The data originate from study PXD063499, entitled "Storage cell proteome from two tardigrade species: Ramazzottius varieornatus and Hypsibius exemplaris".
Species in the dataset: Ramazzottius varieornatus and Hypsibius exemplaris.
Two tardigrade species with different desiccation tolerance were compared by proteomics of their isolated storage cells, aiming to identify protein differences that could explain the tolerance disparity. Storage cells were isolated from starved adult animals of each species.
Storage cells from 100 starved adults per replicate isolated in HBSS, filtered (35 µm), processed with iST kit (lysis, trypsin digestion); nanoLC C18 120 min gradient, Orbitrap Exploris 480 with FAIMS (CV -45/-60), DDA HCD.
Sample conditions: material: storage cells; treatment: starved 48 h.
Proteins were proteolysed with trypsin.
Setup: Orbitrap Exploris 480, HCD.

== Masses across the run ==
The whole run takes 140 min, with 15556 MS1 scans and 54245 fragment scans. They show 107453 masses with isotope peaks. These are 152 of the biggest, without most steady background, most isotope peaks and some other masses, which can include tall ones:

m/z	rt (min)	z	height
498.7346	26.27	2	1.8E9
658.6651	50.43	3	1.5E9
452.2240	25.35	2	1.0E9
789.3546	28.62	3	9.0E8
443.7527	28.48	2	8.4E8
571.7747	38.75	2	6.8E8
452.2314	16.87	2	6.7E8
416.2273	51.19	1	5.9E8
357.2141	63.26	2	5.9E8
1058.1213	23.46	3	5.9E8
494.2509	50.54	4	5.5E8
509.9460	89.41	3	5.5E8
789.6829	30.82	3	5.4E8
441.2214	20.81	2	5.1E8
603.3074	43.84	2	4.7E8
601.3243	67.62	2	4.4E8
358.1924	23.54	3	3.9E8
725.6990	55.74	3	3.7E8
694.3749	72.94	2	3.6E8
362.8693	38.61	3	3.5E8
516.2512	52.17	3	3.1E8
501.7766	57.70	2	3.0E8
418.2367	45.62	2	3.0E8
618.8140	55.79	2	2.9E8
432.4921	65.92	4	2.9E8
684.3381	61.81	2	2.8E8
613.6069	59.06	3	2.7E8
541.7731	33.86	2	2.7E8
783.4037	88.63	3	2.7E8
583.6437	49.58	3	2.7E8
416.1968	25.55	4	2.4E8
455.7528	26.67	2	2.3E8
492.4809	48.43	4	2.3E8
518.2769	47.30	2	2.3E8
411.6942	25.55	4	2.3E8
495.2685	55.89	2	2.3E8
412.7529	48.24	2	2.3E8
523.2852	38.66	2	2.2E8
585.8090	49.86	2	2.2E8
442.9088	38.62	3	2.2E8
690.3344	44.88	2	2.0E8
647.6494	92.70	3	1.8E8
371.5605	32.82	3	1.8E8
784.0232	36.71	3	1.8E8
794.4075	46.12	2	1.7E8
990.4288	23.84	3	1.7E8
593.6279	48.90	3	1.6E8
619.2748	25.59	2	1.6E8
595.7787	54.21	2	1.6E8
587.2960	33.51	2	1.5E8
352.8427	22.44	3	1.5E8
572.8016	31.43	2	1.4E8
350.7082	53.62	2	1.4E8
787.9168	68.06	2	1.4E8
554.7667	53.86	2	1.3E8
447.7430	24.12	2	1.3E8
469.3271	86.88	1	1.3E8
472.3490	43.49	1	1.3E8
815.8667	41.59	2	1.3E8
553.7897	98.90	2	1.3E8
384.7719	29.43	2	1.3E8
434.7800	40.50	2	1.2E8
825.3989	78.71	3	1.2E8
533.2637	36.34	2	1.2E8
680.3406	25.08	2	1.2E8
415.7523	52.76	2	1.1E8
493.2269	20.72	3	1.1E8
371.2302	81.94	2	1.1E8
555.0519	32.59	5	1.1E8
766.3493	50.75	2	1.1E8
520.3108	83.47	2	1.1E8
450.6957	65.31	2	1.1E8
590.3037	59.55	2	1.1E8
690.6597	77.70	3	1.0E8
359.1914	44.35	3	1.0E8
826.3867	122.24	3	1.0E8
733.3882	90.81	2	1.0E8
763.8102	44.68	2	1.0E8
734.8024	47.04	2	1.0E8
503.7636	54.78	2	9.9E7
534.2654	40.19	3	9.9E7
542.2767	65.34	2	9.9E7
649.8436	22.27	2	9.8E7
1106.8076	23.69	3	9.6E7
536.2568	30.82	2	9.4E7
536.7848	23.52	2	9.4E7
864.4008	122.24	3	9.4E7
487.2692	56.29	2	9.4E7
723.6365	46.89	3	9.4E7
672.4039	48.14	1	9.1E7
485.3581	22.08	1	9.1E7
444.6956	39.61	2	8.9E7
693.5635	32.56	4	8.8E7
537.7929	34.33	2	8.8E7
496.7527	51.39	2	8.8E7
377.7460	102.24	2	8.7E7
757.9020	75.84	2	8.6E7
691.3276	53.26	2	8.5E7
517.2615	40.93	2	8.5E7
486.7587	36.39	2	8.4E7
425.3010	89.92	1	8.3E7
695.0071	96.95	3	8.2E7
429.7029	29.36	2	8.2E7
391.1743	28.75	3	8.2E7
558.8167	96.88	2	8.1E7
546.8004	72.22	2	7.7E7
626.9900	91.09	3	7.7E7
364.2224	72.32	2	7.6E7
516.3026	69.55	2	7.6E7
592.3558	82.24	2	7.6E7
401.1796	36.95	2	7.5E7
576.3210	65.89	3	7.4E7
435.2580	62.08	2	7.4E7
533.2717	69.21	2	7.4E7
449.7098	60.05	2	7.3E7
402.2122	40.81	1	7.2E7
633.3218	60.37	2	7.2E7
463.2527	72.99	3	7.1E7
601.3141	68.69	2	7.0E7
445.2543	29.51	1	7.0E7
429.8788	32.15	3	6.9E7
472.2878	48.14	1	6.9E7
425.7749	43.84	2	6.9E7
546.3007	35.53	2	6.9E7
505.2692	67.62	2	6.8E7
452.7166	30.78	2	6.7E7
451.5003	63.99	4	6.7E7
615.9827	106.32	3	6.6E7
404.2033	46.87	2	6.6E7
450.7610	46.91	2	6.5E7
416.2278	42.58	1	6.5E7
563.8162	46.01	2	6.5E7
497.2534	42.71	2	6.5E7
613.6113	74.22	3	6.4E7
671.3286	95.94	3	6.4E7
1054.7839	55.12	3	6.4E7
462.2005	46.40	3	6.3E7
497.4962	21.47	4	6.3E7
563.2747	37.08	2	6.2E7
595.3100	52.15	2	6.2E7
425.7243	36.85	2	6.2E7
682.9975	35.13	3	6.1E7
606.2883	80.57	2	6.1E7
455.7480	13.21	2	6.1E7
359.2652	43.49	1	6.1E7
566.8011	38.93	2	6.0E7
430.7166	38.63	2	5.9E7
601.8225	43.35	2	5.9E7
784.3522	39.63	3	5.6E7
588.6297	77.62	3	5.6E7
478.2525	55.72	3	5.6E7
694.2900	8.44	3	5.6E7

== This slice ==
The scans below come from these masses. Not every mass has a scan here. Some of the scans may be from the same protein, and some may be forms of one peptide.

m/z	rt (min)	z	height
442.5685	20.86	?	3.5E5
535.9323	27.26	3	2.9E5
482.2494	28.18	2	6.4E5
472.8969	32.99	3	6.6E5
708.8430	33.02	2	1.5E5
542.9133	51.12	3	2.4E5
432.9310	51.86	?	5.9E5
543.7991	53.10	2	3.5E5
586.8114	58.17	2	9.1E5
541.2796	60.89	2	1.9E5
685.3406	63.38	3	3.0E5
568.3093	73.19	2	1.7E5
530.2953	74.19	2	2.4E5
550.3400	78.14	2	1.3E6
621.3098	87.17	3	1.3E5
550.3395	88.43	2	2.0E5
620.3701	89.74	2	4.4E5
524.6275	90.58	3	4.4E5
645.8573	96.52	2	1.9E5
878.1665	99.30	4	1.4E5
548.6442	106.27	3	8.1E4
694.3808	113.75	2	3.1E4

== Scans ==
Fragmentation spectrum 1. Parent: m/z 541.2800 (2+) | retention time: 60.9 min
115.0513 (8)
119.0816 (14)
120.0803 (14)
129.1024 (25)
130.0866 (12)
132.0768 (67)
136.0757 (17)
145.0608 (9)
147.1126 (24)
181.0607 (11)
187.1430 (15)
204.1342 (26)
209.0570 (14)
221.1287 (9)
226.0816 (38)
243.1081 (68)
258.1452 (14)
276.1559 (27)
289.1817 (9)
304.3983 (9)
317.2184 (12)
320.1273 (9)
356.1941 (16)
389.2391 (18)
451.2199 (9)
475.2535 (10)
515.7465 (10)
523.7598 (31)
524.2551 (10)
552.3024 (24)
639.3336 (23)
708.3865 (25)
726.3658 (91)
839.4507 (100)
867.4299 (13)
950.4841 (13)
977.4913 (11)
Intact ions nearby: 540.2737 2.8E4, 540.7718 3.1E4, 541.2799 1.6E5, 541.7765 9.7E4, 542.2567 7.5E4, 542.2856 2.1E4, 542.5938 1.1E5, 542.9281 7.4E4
Peak assignments:
129.1024 → y1-H2O
130.0866 → y1-NH3
136.0757 → immonium Y
147.1126 → y1
226.0816 → b2-NH3
243.1081 → b2
258.1452 → y2-H2O
276.1559 → y2
356.1941 → b3
389.2391 → y3
451.2199 → int LSSY
475.2535 → y8-H2O^2
552.3024 → y4
639.3336 → y5
726.3658 → y6
839.4507 → y7
950.4841 → y8-NH3
ID: NQLSSYLEK [99%]
Source protein: Uncharacterized protein (RvY_18949-1, A0A1D1W7N0)

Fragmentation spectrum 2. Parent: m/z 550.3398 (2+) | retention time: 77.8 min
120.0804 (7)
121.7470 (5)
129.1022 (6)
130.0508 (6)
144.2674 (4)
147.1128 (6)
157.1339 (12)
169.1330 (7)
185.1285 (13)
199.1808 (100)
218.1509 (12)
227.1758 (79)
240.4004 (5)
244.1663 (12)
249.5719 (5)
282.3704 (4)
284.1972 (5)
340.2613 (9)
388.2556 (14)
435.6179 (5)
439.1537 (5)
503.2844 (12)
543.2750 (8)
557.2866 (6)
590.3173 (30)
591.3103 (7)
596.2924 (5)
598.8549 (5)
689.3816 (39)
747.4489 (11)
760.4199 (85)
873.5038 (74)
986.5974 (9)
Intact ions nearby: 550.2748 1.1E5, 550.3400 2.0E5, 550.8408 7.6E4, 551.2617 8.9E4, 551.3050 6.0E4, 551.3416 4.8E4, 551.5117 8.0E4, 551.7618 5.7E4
Peak assignments:
129.1022 → y1-H2O
147.1128 → y1
157.1339 → int IA-CO
185.1285 → int IA
199.1808 → a2
218.1509 → y2
227.1758 → b2
284.1972 → int IAV
340.2613 → b3
388.2556 → y4
503.2844 → y5
590.3173 → y6
689.3816 → y7
760.4199 → y8
873.5038 → y9
986.5974 → y10
ID: LLIAVSDGLAK [99%]
Source protein: Uncharacterized protein (RvY_18949-1, A0A1D1W7N0)

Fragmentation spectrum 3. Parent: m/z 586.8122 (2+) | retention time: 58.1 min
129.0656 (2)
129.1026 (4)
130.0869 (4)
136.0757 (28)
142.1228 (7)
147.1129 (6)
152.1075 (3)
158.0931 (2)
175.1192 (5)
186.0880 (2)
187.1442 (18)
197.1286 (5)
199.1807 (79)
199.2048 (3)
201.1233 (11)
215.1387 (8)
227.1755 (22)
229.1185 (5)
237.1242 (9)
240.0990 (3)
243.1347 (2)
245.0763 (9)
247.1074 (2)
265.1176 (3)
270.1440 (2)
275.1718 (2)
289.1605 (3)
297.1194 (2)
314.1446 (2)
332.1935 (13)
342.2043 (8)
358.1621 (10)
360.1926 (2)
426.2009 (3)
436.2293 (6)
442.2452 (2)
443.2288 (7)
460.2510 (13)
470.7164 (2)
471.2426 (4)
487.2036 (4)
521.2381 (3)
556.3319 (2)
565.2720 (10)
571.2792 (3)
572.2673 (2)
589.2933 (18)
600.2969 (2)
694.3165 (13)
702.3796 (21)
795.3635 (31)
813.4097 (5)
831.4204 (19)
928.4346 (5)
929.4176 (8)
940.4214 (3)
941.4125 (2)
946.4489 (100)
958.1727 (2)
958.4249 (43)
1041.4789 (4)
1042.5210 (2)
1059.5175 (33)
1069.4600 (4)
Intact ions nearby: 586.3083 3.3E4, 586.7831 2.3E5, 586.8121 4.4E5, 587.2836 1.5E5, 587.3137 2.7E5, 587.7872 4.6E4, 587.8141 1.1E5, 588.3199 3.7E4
Peak assignments:
129.1026 → y1-H2O
130.0869 → y1-NH3
147.1129 → y1
158.0931 → int QG-CO
186.0880 → int QG
199.1807 → a2
201.1233 → int LD-CO
215.1387 → int EL-CO
227.1755 → b2
229.1185 → int LD
243.1347 → int EL
245.0763 → int DE
275.1718 → y2
314.1446 → int QGQ
332.1935 → y3
342.2043 → b3
358.1621 → int LDE
443.2288 → y4-NH3
460.2510 → y4
471.2426 → b4
487.2036 → int DELE
571.2792 → y5-H2O
572.2673 → y5-NH3
589.2933 → y5
702.3796 → y6
813.4097 → y7-H2O
831.4204 → y7
928.4346 → y8-H2O
929.4176 → y8-NH3
946.4489 → y8
ID: LLDELEQGQK [99%]
Source protein: Ubiquitin-conjugating enzyme E2 variant 2 (BV898_16558, A0A9X6NDF3, Hypsibius exemplaris)

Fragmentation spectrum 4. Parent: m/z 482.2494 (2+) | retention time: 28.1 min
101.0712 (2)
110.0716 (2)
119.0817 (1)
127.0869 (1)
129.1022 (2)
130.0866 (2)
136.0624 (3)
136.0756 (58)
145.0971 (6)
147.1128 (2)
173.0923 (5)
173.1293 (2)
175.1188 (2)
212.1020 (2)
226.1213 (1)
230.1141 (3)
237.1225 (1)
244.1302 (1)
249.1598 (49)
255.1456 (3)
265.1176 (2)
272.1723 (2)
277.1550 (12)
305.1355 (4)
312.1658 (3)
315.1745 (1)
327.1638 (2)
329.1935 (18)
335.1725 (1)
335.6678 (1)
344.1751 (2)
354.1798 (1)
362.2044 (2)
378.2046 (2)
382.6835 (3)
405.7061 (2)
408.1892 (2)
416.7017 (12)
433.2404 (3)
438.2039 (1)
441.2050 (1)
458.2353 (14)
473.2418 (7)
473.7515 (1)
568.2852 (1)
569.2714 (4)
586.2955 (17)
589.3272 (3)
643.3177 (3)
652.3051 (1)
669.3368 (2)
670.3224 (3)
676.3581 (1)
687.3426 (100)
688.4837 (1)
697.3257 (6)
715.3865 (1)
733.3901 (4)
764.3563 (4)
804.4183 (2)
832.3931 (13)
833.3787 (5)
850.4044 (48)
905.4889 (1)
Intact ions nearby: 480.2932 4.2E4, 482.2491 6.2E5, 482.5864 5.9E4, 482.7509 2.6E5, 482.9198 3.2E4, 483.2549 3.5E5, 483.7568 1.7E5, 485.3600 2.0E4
Peak assignments:
101.0712 → immonium Q
136.0756 → immonium Y
175.1188 → y1
212.1020 → int TQ-H2O
230.1141 → int TQ
237.1225 → int YT-CO
249.1598 → a2
255.1456 → y2-NH3
265.1176 → int YT
272.1723 → y2
277.1550 → b2
312.1658 → y3-NH3
329.1935 → y3
335.1725 → y6-H2O^2
344.1751 → y6^2
378.2046 → b3
416.7017 → y7-H2O^2
441.2050 → y4-NH3
458.2353 → y4
473.2418 → precursor-H2O^2
568.2852 → y5-H2O
569.2714 → y5-NH3
586.2955 → y5
669.3368 → y6-H2O
670.3224 → y6-NH3
687.3426 → y6
832.3931 → y7-H2O
833.3787 → y7-NH3
850.4044 → y7
ID: IYTQEGPR [99%]
Source protein: Cystathionine beta-synthase (RvY_14508-1, A0A1D1VTI7)

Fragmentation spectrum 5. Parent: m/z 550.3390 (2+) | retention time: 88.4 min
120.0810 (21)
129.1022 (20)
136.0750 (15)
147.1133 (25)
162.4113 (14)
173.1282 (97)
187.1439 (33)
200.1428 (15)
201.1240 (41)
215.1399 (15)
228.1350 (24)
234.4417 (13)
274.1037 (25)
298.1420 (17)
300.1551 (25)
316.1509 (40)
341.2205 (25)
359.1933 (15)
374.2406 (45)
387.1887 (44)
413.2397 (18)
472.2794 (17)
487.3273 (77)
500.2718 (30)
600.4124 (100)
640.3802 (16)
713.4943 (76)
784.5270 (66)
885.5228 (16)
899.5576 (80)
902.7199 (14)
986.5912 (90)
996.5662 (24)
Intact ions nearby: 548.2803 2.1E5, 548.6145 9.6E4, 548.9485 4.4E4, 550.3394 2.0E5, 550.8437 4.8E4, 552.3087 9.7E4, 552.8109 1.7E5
Peak assignments:
129.1022 → y1-H2O
147.1133 → y1
173.1282 → a2
201.1240 → b2
228.1350 → int LN
274.1037 → int SDA
298.1420 → b3-H2O
300.1551 → int DAL
316.1509 → b3
341.2205 → int LLN
359.1933 → a4
374.2406 → y3
387.1887 → b4
413.2397 → int DALL
472.2794 → a5
487.3273 → y4
500.2718 → b5
600.4124 → y5
713.4943 → y6
784.5270 → y7
899.5576 → y8
986.5912 → y9
ID: LSDALLLNIK [99%]
Source protein: Uncharacterized protein (RvY_18949-1, A0A1D1W7N0)

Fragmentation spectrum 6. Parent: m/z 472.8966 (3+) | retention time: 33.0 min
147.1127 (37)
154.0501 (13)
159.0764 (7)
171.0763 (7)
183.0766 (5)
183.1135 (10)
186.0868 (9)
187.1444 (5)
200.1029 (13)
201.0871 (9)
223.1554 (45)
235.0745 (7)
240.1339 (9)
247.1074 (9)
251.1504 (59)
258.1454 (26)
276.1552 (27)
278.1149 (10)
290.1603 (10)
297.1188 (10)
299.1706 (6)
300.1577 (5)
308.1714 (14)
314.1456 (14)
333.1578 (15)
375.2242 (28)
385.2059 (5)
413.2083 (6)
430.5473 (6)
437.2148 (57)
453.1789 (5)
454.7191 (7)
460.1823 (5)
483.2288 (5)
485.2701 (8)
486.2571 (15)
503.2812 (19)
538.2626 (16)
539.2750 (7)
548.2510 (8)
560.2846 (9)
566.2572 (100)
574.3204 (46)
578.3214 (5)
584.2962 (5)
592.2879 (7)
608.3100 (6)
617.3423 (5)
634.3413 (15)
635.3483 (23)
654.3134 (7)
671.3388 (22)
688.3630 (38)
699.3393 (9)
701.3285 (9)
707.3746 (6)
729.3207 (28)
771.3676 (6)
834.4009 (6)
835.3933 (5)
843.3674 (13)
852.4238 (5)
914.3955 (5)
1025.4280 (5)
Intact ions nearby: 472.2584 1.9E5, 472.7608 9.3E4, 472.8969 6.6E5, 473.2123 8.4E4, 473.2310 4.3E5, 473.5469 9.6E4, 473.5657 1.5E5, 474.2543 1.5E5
Peak assignments:
147.1127 → y1
186.0868 → int NA
200.1029 → int AQ
223.1554 → a2
251.1504 → b2
258.1454 → y2-H2O
276.1552 → y2
278.1149 → int YN
290.1603 → b3-H2O
299.1706 → int AQV
300.1577 → int IGE
308.1714 → b3
314.1456 → int NAQ
375.2242 → y3
437.2148 → b4
485.2701 → y4-H2O
486.2571 → y4-NH3
503.2812 → y4
538.2626 → a5
548.2510 → b5-H2O
566.2572 → b5
574.3204 → y5
671.3388 → y6-NH3
688.3630 → y6
701.3285 → a6
729.3207 → b6
834.4009 → y7-NH3
843.3674 → b7
914.3955 → b8
1025.4280 → b9-NH3
ID: HIGEEYNAQVEK [99%]
Source protein: Uncharacterized protein (RvY_18949-1, A0A1D1W7N0)

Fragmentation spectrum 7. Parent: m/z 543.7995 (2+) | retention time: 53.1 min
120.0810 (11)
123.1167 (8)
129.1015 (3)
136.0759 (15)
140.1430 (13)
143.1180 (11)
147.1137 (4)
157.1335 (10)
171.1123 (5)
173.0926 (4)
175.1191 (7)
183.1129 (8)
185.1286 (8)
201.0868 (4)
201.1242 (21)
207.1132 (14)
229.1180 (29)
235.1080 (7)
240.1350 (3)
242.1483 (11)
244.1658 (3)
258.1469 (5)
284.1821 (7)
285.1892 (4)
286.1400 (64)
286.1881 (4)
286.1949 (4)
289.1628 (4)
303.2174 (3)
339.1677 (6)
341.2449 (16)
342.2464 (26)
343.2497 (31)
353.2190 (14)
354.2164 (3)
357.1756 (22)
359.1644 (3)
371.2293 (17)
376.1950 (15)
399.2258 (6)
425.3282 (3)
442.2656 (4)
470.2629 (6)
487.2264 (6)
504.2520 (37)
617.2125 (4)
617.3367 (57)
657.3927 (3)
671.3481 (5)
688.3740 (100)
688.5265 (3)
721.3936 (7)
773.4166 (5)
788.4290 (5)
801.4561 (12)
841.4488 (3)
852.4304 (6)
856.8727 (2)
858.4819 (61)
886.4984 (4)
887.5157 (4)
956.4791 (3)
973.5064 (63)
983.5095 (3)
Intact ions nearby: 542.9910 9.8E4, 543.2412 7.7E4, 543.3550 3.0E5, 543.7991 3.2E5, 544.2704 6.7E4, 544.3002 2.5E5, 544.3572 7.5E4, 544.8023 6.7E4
Peak assignments:
143.1180 → int GL-CO
157.1335 → int LA-CO
171.1123 → int GL
175.1191 → y1
185.1286 → int LA
201.1242 → a2
229.1180 → b2
242.1483 → int IQ
258.1469 → a3
286.1400 → b3
289.1628 → y2
357.1756 → int DGLA
359.1644 → y3-NH3
371.2293 → a4
376.1950 → y3
399.2258 → b4
442.2656 → a5
470.2629 → b5
487.2264 → y4-NH3
504.2520 → y4
617.3367 → y5
671.3481 → y6-NH3
688.3740 → y6
801.4561 → y7
841.4488 → y8-NH3
858.4819 → y8
956.4791 → y9-NH3
973.5064 → y9
ID: IDGLAIQSNR [99%]
Source protein: Uncharacterized protein (RvY_18949-1, A0A1D1W7N0)

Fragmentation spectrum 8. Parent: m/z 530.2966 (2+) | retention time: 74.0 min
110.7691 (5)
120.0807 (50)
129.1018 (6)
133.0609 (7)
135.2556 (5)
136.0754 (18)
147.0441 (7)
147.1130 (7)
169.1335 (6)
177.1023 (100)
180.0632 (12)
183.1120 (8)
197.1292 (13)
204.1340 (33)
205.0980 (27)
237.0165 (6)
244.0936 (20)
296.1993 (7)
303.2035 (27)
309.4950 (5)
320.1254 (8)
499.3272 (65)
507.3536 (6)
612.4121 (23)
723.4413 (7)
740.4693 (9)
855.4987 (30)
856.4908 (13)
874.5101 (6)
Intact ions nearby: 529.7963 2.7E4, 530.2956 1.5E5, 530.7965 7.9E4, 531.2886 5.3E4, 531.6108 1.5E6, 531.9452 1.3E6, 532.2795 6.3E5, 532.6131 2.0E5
Peak assignments:
120.0807 → immonium F
129.1018 → y1-H2O
147.1130 → y1
169.1335 → int PV-CO
177.1023 → a2
197.1292 → int PV
204.1340 → y2
205.0980 → b2
244.0936 → int DQ
296.1993 → int PVV
303.2035 → y3
320.1254 → b3
499.3272 → y5
612.4121 → y6
723.4413 → y7-NH3
740.4693 → y7
855.4987 → y8
ID: GFDQLPVVGK [99%]
Source protein: Cystathionine beta-synthase (RvY_14508-1, A0A1D1VTI7)

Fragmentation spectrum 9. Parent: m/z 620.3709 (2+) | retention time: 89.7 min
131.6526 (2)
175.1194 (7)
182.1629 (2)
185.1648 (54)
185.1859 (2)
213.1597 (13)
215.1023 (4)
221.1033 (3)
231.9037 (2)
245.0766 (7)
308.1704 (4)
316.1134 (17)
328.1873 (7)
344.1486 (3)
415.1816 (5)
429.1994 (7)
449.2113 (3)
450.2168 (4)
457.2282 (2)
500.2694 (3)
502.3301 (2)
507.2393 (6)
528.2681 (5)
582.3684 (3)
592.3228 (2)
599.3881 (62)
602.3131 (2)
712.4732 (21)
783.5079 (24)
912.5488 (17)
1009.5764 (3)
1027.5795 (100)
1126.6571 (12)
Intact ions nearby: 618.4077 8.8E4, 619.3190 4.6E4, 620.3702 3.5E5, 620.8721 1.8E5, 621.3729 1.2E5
Peak assignments:
175.1194 → y1
185.1648 → a2
213.1597 → b2
215.1023 → int VD
245.0766 → int DE
316.1134 → int DEA
328.1873 → b3
344.1486 → int VDE
415.1816 → int VDEA
429.1994 → int DEAL
457.2282 → b4
500.2694 → a5
502.3301 → y4
528.2681 → b5
582.3684 → y5-NH3
599.3881 → y5
712.4732 → y6
783.5079 → y7
912.5488 → y8
1009.5764 → y9-H2O
1027.5795 → y9
1126.6571 → y10
ID: IVDEALPTLLR [99%]
Source protein: Uncharacterized protein (RvY_18949-1, A0A1D1W7N0)

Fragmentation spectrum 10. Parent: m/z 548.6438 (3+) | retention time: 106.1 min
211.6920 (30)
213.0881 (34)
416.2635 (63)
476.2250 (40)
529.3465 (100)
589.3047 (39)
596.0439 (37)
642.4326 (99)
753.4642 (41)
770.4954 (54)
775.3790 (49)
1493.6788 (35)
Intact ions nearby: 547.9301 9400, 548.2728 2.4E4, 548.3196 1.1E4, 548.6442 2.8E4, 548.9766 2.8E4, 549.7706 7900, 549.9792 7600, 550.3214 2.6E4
Peak assignments:
416.2635 → y3
476.2250 → b4
529.3465 → y4
589.3047 → b5
642.4326 → y5
753.4642 → y6-NH3
770.4954 → y6
775.3790 → b7
ID: SQLM[Oxidation]LADVQLLQLR [99%]
Source protein: Uncharacterized protein (RvY_18949-1, A0A1D1W7N0)

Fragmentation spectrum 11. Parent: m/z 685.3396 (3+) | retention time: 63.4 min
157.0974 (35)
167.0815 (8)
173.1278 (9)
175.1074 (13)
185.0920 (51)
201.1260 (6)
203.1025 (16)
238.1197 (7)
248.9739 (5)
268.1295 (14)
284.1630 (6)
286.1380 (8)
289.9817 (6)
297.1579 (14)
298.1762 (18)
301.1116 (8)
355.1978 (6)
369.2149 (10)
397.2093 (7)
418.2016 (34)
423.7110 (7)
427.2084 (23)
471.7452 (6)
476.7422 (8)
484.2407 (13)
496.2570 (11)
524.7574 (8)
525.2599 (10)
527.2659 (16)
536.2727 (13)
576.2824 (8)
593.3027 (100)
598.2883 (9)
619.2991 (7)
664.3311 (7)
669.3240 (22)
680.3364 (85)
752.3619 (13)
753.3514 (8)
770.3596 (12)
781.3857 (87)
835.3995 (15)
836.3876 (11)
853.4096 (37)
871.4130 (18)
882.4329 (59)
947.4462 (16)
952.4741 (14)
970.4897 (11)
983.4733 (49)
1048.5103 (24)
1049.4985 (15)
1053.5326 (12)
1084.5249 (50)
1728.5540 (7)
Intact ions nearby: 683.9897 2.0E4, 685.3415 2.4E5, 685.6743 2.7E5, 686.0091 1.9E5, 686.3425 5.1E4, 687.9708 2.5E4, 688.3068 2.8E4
Peak assignments:
157.0974 → a2
167.0815 → b2-H2O
175.1074 → int TT-CO
185.0920 → b2
203.1025 → int TT
268.1295 → int TSP-H2O
286.1380 → int TSP
297.1579 → y5^2
298.1762 → b3
369.2149 → b4
397.2093 → int PLAD
484.2407 → b5
496.2570 → y4
576.2824 → y5-NH3
593.3027 → y5
598.2883 → b6
669.3240 → b7
680.3364 → y6
752.3619 → b8-H2O
753.3514 → b8-NH3
770.3596 → b8
781.3857 → y7
853.4096 → b9-H2O
871.4130 → b9
882.4329 → y8
952.4741 → b10-H2O
970.4897 → b10
983.4733 → y9
1053.5326 → b11-H2O
1084.5249 → y10
ID: SPLADNATTVTTTTSPYGTR [98%]
Source protein: Uncharacterized protein (RvY_18949-1, A0A1D1W7N0)

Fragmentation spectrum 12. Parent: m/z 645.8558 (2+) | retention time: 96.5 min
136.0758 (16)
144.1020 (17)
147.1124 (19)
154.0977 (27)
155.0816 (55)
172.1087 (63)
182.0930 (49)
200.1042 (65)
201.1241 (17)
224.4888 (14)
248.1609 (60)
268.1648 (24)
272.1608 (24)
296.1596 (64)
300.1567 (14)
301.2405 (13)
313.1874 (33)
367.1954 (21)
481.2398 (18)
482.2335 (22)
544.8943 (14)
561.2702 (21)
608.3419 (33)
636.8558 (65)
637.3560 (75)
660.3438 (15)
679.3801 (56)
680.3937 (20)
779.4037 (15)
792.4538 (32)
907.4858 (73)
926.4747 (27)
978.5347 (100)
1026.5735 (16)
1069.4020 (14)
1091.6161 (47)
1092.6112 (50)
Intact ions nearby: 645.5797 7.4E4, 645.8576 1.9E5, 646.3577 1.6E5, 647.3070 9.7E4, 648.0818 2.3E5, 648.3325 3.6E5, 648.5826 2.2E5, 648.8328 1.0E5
Peak assignments:
147.1124 → y1
172.1087 → a2
182.0930 → b2-H2O
200.1042 → b2
201.1241 → int VT
248.1609 → y2
296.1596 → b3-NH3
300.1567 → int LAD
313.1874 → b3
367.1954 → b4-NH3
481.2398 → b5-H2O
482.2335 → b5-NH3
608.3419 → y5
636.8558 → precursor-H2O^2
637.3560 → precursor-H2O^2 iso1
679.3801 → y6
779.4037 → b8-H2O
792.4538 → y7
907.4858 → y8
926.4747 → b9-H2O
978.5347 → y9
1091.6161 → y10
1092.6112 → y10 iso1
ID: QALADLANFVTK [99%]
Source protein: Serine protease K12H4.7 (RvY_09995-1, A0A1D1VDE9)

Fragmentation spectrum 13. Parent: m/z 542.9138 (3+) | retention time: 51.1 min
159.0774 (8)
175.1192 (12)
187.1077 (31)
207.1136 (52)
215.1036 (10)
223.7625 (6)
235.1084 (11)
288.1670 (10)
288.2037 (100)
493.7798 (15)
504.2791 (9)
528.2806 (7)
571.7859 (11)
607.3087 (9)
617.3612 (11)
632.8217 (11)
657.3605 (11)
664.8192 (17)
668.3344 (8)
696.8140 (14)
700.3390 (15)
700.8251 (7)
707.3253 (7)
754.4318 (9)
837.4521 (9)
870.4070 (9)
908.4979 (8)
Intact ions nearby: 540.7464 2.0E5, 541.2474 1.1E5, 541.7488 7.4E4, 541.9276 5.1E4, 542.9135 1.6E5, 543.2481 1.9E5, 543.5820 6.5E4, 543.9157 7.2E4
Peak assignments:
159.0774 → int AS
175.1192 → y1
207.1136 → a2
235.1084 → b2
288.2037 → y2
504.2791 → y4
617.3612 → y5
664.8192 → y12-CH4SO^2
696.8140 → y12^2
908.4979 → y8-CH4SO
ID: YADASM[Oxidation]AM[Oxidation]HLTDIR [90%]
Source protein: Uncharacterized protein (RvY_18949-1, A0A1D1W7N0)

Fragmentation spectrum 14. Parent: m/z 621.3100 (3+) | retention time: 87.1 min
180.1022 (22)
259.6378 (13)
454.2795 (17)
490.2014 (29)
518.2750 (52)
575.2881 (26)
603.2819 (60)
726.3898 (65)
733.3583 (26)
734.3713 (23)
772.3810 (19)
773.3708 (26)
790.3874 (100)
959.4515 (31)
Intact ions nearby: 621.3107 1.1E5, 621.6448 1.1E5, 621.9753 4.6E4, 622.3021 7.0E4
Peak assignments:
259.6378 → y4^2
454.2795 → y4-CH4SO
490.2014 → b4
518.2750 → y4
575.2881 → a5
603.2819 → b5
726.3898 → y7-CH4SO
733.3583 → y6
772.3810 → y7-H2O
773.3708 → y7-NH3
790.3874 → y7
959.4515 → b8
ID: IM[Oxidation]DNILENIGNTPM[Oxidation]VR [90%]
Source protein: Cystathionine beta-synthase (RvY_14508-1, A0A1D1VTI7)

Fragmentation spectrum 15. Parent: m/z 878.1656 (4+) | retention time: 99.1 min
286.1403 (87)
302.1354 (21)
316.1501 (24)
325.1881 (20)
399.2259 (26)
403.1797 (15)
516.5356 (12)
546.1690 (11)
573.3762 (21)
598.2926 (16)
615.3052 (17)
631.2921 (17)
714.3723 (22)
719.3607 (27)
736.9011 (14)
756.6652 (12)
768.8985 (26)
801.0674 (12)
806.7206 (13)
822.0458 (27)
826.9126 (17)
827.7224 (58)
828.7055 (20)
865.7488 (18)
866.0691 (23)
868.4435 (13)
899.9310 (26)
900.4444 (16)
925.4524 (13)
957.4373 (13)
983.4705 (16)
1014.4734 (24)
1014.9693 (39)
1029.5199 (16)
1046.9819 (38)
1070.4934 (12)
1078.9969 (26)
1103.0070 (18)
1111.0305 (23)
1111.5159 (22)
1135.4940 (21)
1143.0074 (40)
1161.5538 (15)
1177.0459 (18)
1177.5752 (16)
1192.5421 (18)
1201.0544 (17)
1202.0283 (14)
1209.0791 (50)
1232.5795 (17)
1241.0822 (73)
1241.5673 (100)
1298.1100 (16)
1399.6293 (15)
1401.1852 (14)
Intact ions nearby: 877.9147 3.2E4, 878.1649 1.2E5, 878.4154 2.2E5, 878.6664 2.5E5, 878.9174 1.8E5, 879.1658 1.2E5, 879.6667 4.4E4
Peak assignments:
286.1403 → b3
302.1354 → int VSD
316.1501 → int SEV
325.1881 → int PVQ
399.2259 → b4
573.3762 → y5
615.3052 → b6
714.3723 → b7
719.3607 → y12^2
736.9011 → y13-CH4SO^2
768.8985 → y13^2
827.7224 → y21^3
899.9310 → y15^2
925.4524 → y16-CH4SO^2
957.4373 → y16^2
1014.4734 → y17^2
1014.9693 → y17^2 iso1
1029.5199 → b10
1070.4934 → y18-NH3^2
1078.9969 → y18^2
1143.0074 → y19^2
1192.5421 → y20^2
1209.0791 → y21-CH4SO^2
1232.5795 → y21-NH3^2
1241.0822 → y21^2
ID: DVALSEVSDLPVQENDM[Oxidation]DVGRPEYM[Oxidation]DTILAR [90%]
Source protein: Uncharacterized protein (RvY_18949-1, A0A1D1W7N0)

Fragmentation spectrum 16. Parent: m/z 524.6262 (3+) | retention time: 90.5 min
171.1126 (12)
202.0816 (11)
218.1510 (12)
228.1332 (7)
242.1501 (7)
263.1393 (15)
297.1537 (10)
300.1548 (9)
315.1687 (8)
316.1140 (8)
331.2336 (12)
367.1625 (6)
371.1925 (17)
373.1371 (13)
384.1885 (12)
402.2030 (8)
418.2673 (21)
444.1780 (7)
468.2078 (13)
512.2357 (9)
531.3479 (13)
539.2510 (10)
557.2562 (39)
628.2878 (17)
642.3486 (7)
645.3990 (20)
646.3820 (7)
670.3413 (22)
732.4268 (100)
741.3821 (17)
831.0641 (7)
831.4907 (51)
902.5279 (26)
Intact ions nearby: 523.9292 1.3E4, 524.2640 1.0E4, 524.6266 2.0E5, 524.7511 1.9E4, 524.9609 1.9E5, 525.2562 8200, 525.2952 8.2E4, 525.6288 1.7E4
Peak assignments:
171.1126 → b2
202.0816 → int SN
218.1510 → y2
228.1332 → int NL
242.1501 → b3
297.1537 → int SNL-H2O
300.1548 → int DAL
315.1687 → int SNL
316.1140 → int AED
331.2336 → y3
371.1925 → b4
373.1371 → int GAED
418.2673 → y4
468.2078 → b5-H2O
531.3479 → y5
539.2510 → b6-H2O
557.2562 → b6
642.3486 → a7
645.3990 → y6
670.3413 → b7
732.4268 → y7
741.3821 → b8
831.4907 → y8
902.5279 → y9
ID: LGAEDALAVSNLSIAK [99%]
Source protein: Uncharacterized protein (RvY_18949-1, A0A1D1W7N0)

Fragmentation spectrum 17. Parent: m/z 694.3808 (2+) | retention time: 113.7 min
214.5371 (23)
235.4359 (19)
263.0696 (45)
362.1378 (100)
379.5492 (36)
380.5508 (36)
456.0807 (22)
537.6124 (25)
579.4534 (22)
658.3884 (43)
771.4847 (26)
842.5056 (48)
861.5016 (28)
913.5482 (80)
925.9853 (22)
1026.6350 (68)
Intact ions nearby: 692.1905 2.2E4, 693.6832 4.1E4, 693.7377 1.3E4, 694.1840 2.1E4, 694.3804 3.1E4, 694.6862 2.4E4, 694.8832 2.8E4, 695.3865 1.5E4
Peak assignments:
263.0696 → b2
362.1378 → b3
658.3884 → y6
842.5056 → y8
913.5482 → y9
1026.6350 → y10
ID: M[Oxidation]DVLAALGAEIIR [90%]
Source protein: Cystathionine beta-synthase (RvY_14508-1, A0A1D1VTI7)

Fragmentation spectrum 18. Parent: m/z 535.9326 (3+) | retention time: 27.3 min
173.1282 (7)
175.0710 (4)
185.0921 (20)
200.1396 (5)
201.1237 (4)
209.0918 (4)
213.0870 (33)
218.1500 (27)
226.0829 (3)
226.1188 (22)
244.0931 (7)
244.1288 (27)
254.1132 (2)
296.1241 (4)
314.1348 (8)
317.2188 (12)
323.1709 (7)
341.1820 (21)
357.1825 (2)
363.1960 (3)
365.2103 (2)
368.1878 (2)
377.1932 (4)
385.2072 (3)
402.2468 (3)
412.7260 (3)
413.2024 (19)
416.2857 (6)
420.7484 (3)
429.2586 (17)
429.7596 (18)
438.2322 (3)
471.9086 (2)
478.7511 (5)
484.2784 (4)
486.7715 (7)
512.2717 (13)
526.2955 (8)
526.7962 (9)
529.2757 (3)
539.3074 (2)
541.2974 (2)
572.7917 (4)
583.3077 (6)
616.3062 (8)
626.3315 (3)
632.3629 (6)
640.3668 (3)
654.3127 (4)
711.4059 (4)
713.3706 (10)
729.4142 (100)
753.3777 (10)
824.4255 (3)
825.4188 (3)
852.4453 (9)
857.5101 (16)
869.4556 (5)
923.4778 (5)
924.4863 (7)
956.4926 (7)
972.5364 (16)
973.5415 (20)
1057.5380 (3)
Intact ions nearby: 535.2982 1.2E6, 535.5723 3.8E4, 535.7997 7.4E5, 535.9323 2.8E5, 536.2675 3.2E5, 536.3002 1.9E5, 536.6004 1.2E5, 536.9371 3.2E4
Peak assignments:
175.0710 → b2
244.0931 → b3-H2O
357.1825 → y7^2
402.2468 → y4
478.7511 → y10^2
529.2757 → y11^2
539.3074 → y5
572.7917 → y12^2
616.3062 → y13^2
626.3315 → y6
713.3706 → y7
852.4453 → y9-NH3
869.4556 → y9
956.4926 → y10
1057.5380 → y11
ID: SSSISSTSGVSSHGAVR [90%]
Source protein: Uncharacterized protein (RvY_18949-1, A0A1D1W7N0)

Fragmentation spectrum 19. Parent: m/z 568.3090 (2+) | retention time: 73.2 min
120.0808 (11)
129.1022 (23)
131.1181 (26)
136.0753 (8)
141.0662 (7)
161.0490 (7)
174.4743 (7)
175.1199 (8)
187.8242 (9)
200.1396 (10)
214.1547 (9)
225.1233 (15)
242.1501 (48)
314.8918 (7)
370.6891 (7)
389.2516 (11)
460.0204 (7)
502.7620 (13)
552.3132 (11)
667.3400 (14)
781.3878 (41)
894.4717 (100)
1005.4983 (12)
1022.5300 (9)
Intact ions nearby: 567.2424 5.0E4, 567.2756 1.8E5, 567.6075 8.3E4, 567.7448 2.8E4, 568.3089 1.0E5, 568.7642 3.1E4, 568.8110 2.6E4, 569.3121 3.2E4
Peak assignments:
136.0753 → immonium Y
175.1199 → y1
214.1547 → a2
225.1233 → b2-NH3
242.1501 → b2
389.2516 → y3
502.7620 → y8-H2O^2
552.3132 → y4
667.3400 → y5
781.3878 → y6
894.4717 → y7
1005.4983 → y8-NH3
1022.5300 → y8
ID: LQLNDYTLR [99%]
Source protein: Uncharacterized protein (RvY_18949-1, A0A1D1W7N0)

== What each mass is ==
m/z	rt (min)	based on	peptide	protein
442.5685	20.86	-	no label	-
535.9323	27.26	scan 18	SSSISSTSGVSSHGAVR	Uncharacterized protein (A0A1D1W7N0)
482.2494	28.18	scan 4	IYTQEGPR	Cystathionine beta-synthase (A0A1D1VTI7)
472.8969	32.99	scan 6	HIGEEYNAQVEK	Uncharacterized protein (A0A1D1W7N0)
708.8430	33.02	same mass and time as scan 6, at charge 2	HIGEEYNAQVEK	Uncharacterized protein (A0A1D1W7N0)
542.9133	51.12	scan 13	YADASM[Oxidation]AM[Oxidation]HLTDIR	Uncharacterized protein (A0A1D1W7N0)
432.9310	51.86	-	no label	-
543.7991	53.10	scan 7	IDGLAIQSNR	Uncharacterized protein (A0A1D1W7N0)
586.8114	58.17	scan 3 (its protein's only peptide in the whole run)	LLDELEQGQK	Ubiquitin-conjugating enzyme E2 variant 2 (A0A9X6NDF3) (rests on one peptide)
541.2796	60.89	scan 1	NQLSSYLEK	Uncharacterized protein (A0A1D1W7N0)
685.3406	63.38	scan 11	SPLADNATTVTTTTSPYGTR	Uncharacterized protein (A0A1D1W7N0)
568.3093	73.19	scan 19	LQLNDYTLR	Uncharacterized protein (A0A1D1W7N0)
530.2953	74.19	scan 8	GFDQLPVVGK	Cystathionine beta-synthase (A0A1D1VTI7)
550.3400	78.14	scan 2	LLIAVSDGLAK	Uncharacterized protein (A0A1D1W7N0)
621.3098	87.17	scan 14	IM[Oxidation]DNILENIGNTPM[Oxidation]VR	Cystathionine beta-synthase (A0A1D1VTI7)
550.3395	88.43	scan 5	LSDALLLNIK	Uncharacterized protein (A0A1D1W7N0)
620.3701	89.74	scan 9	IVDEALPTLLR	Uncharacterized protein (A0A1D1W7N0)
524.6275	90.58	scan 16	LGAEDALAVSNLSIAK	Uncharacterized protein (A0A1D1W7N0)
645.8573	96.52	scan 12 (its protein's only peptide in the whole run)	QALADLANFVTK	Serine protease K12H4.7 (A0A1D1VDE9) (rests on one peptide)
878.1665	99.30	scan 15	DVALSEVSDLPVQENDM[Oxidation]DVGRPEYM[Oxidation]DTILAR	Uncharacterized protein (A0A1D1W7N0)
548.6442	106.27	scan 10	SQLM[Oxidation]LADVQLLQLR	Uncharacterized protein (A0A1D1W7N0)
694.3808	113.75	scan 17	M[Oxidation]DVLAALGAEIIR	Cystathionine beta-synthase (A0A1D1VTI7)

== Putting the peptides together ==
- Scans 1, 2, 5, 6, 7, 9, 10, 11, 13, 15, 16, 18 and 19: 13 peptides of Uncharacterized protein (RvY_18949-1, A0A1D1W7N0). These scans cover residues 7-15, 142-155, 227-236, 300-311, 363-376, 602-612, 716-735, 781-796, 822-858, 991-1021 and 1137-1146 of its 1220 residues.
- Scans 4, 8, 14 and 17: 4 peptides of Cystathionine beta-synthase (RvY_14508-1, A0A1D1VTI7). These scans cover residues 7-14, 98-113, 200-212 and 468-477 of its 587 residues.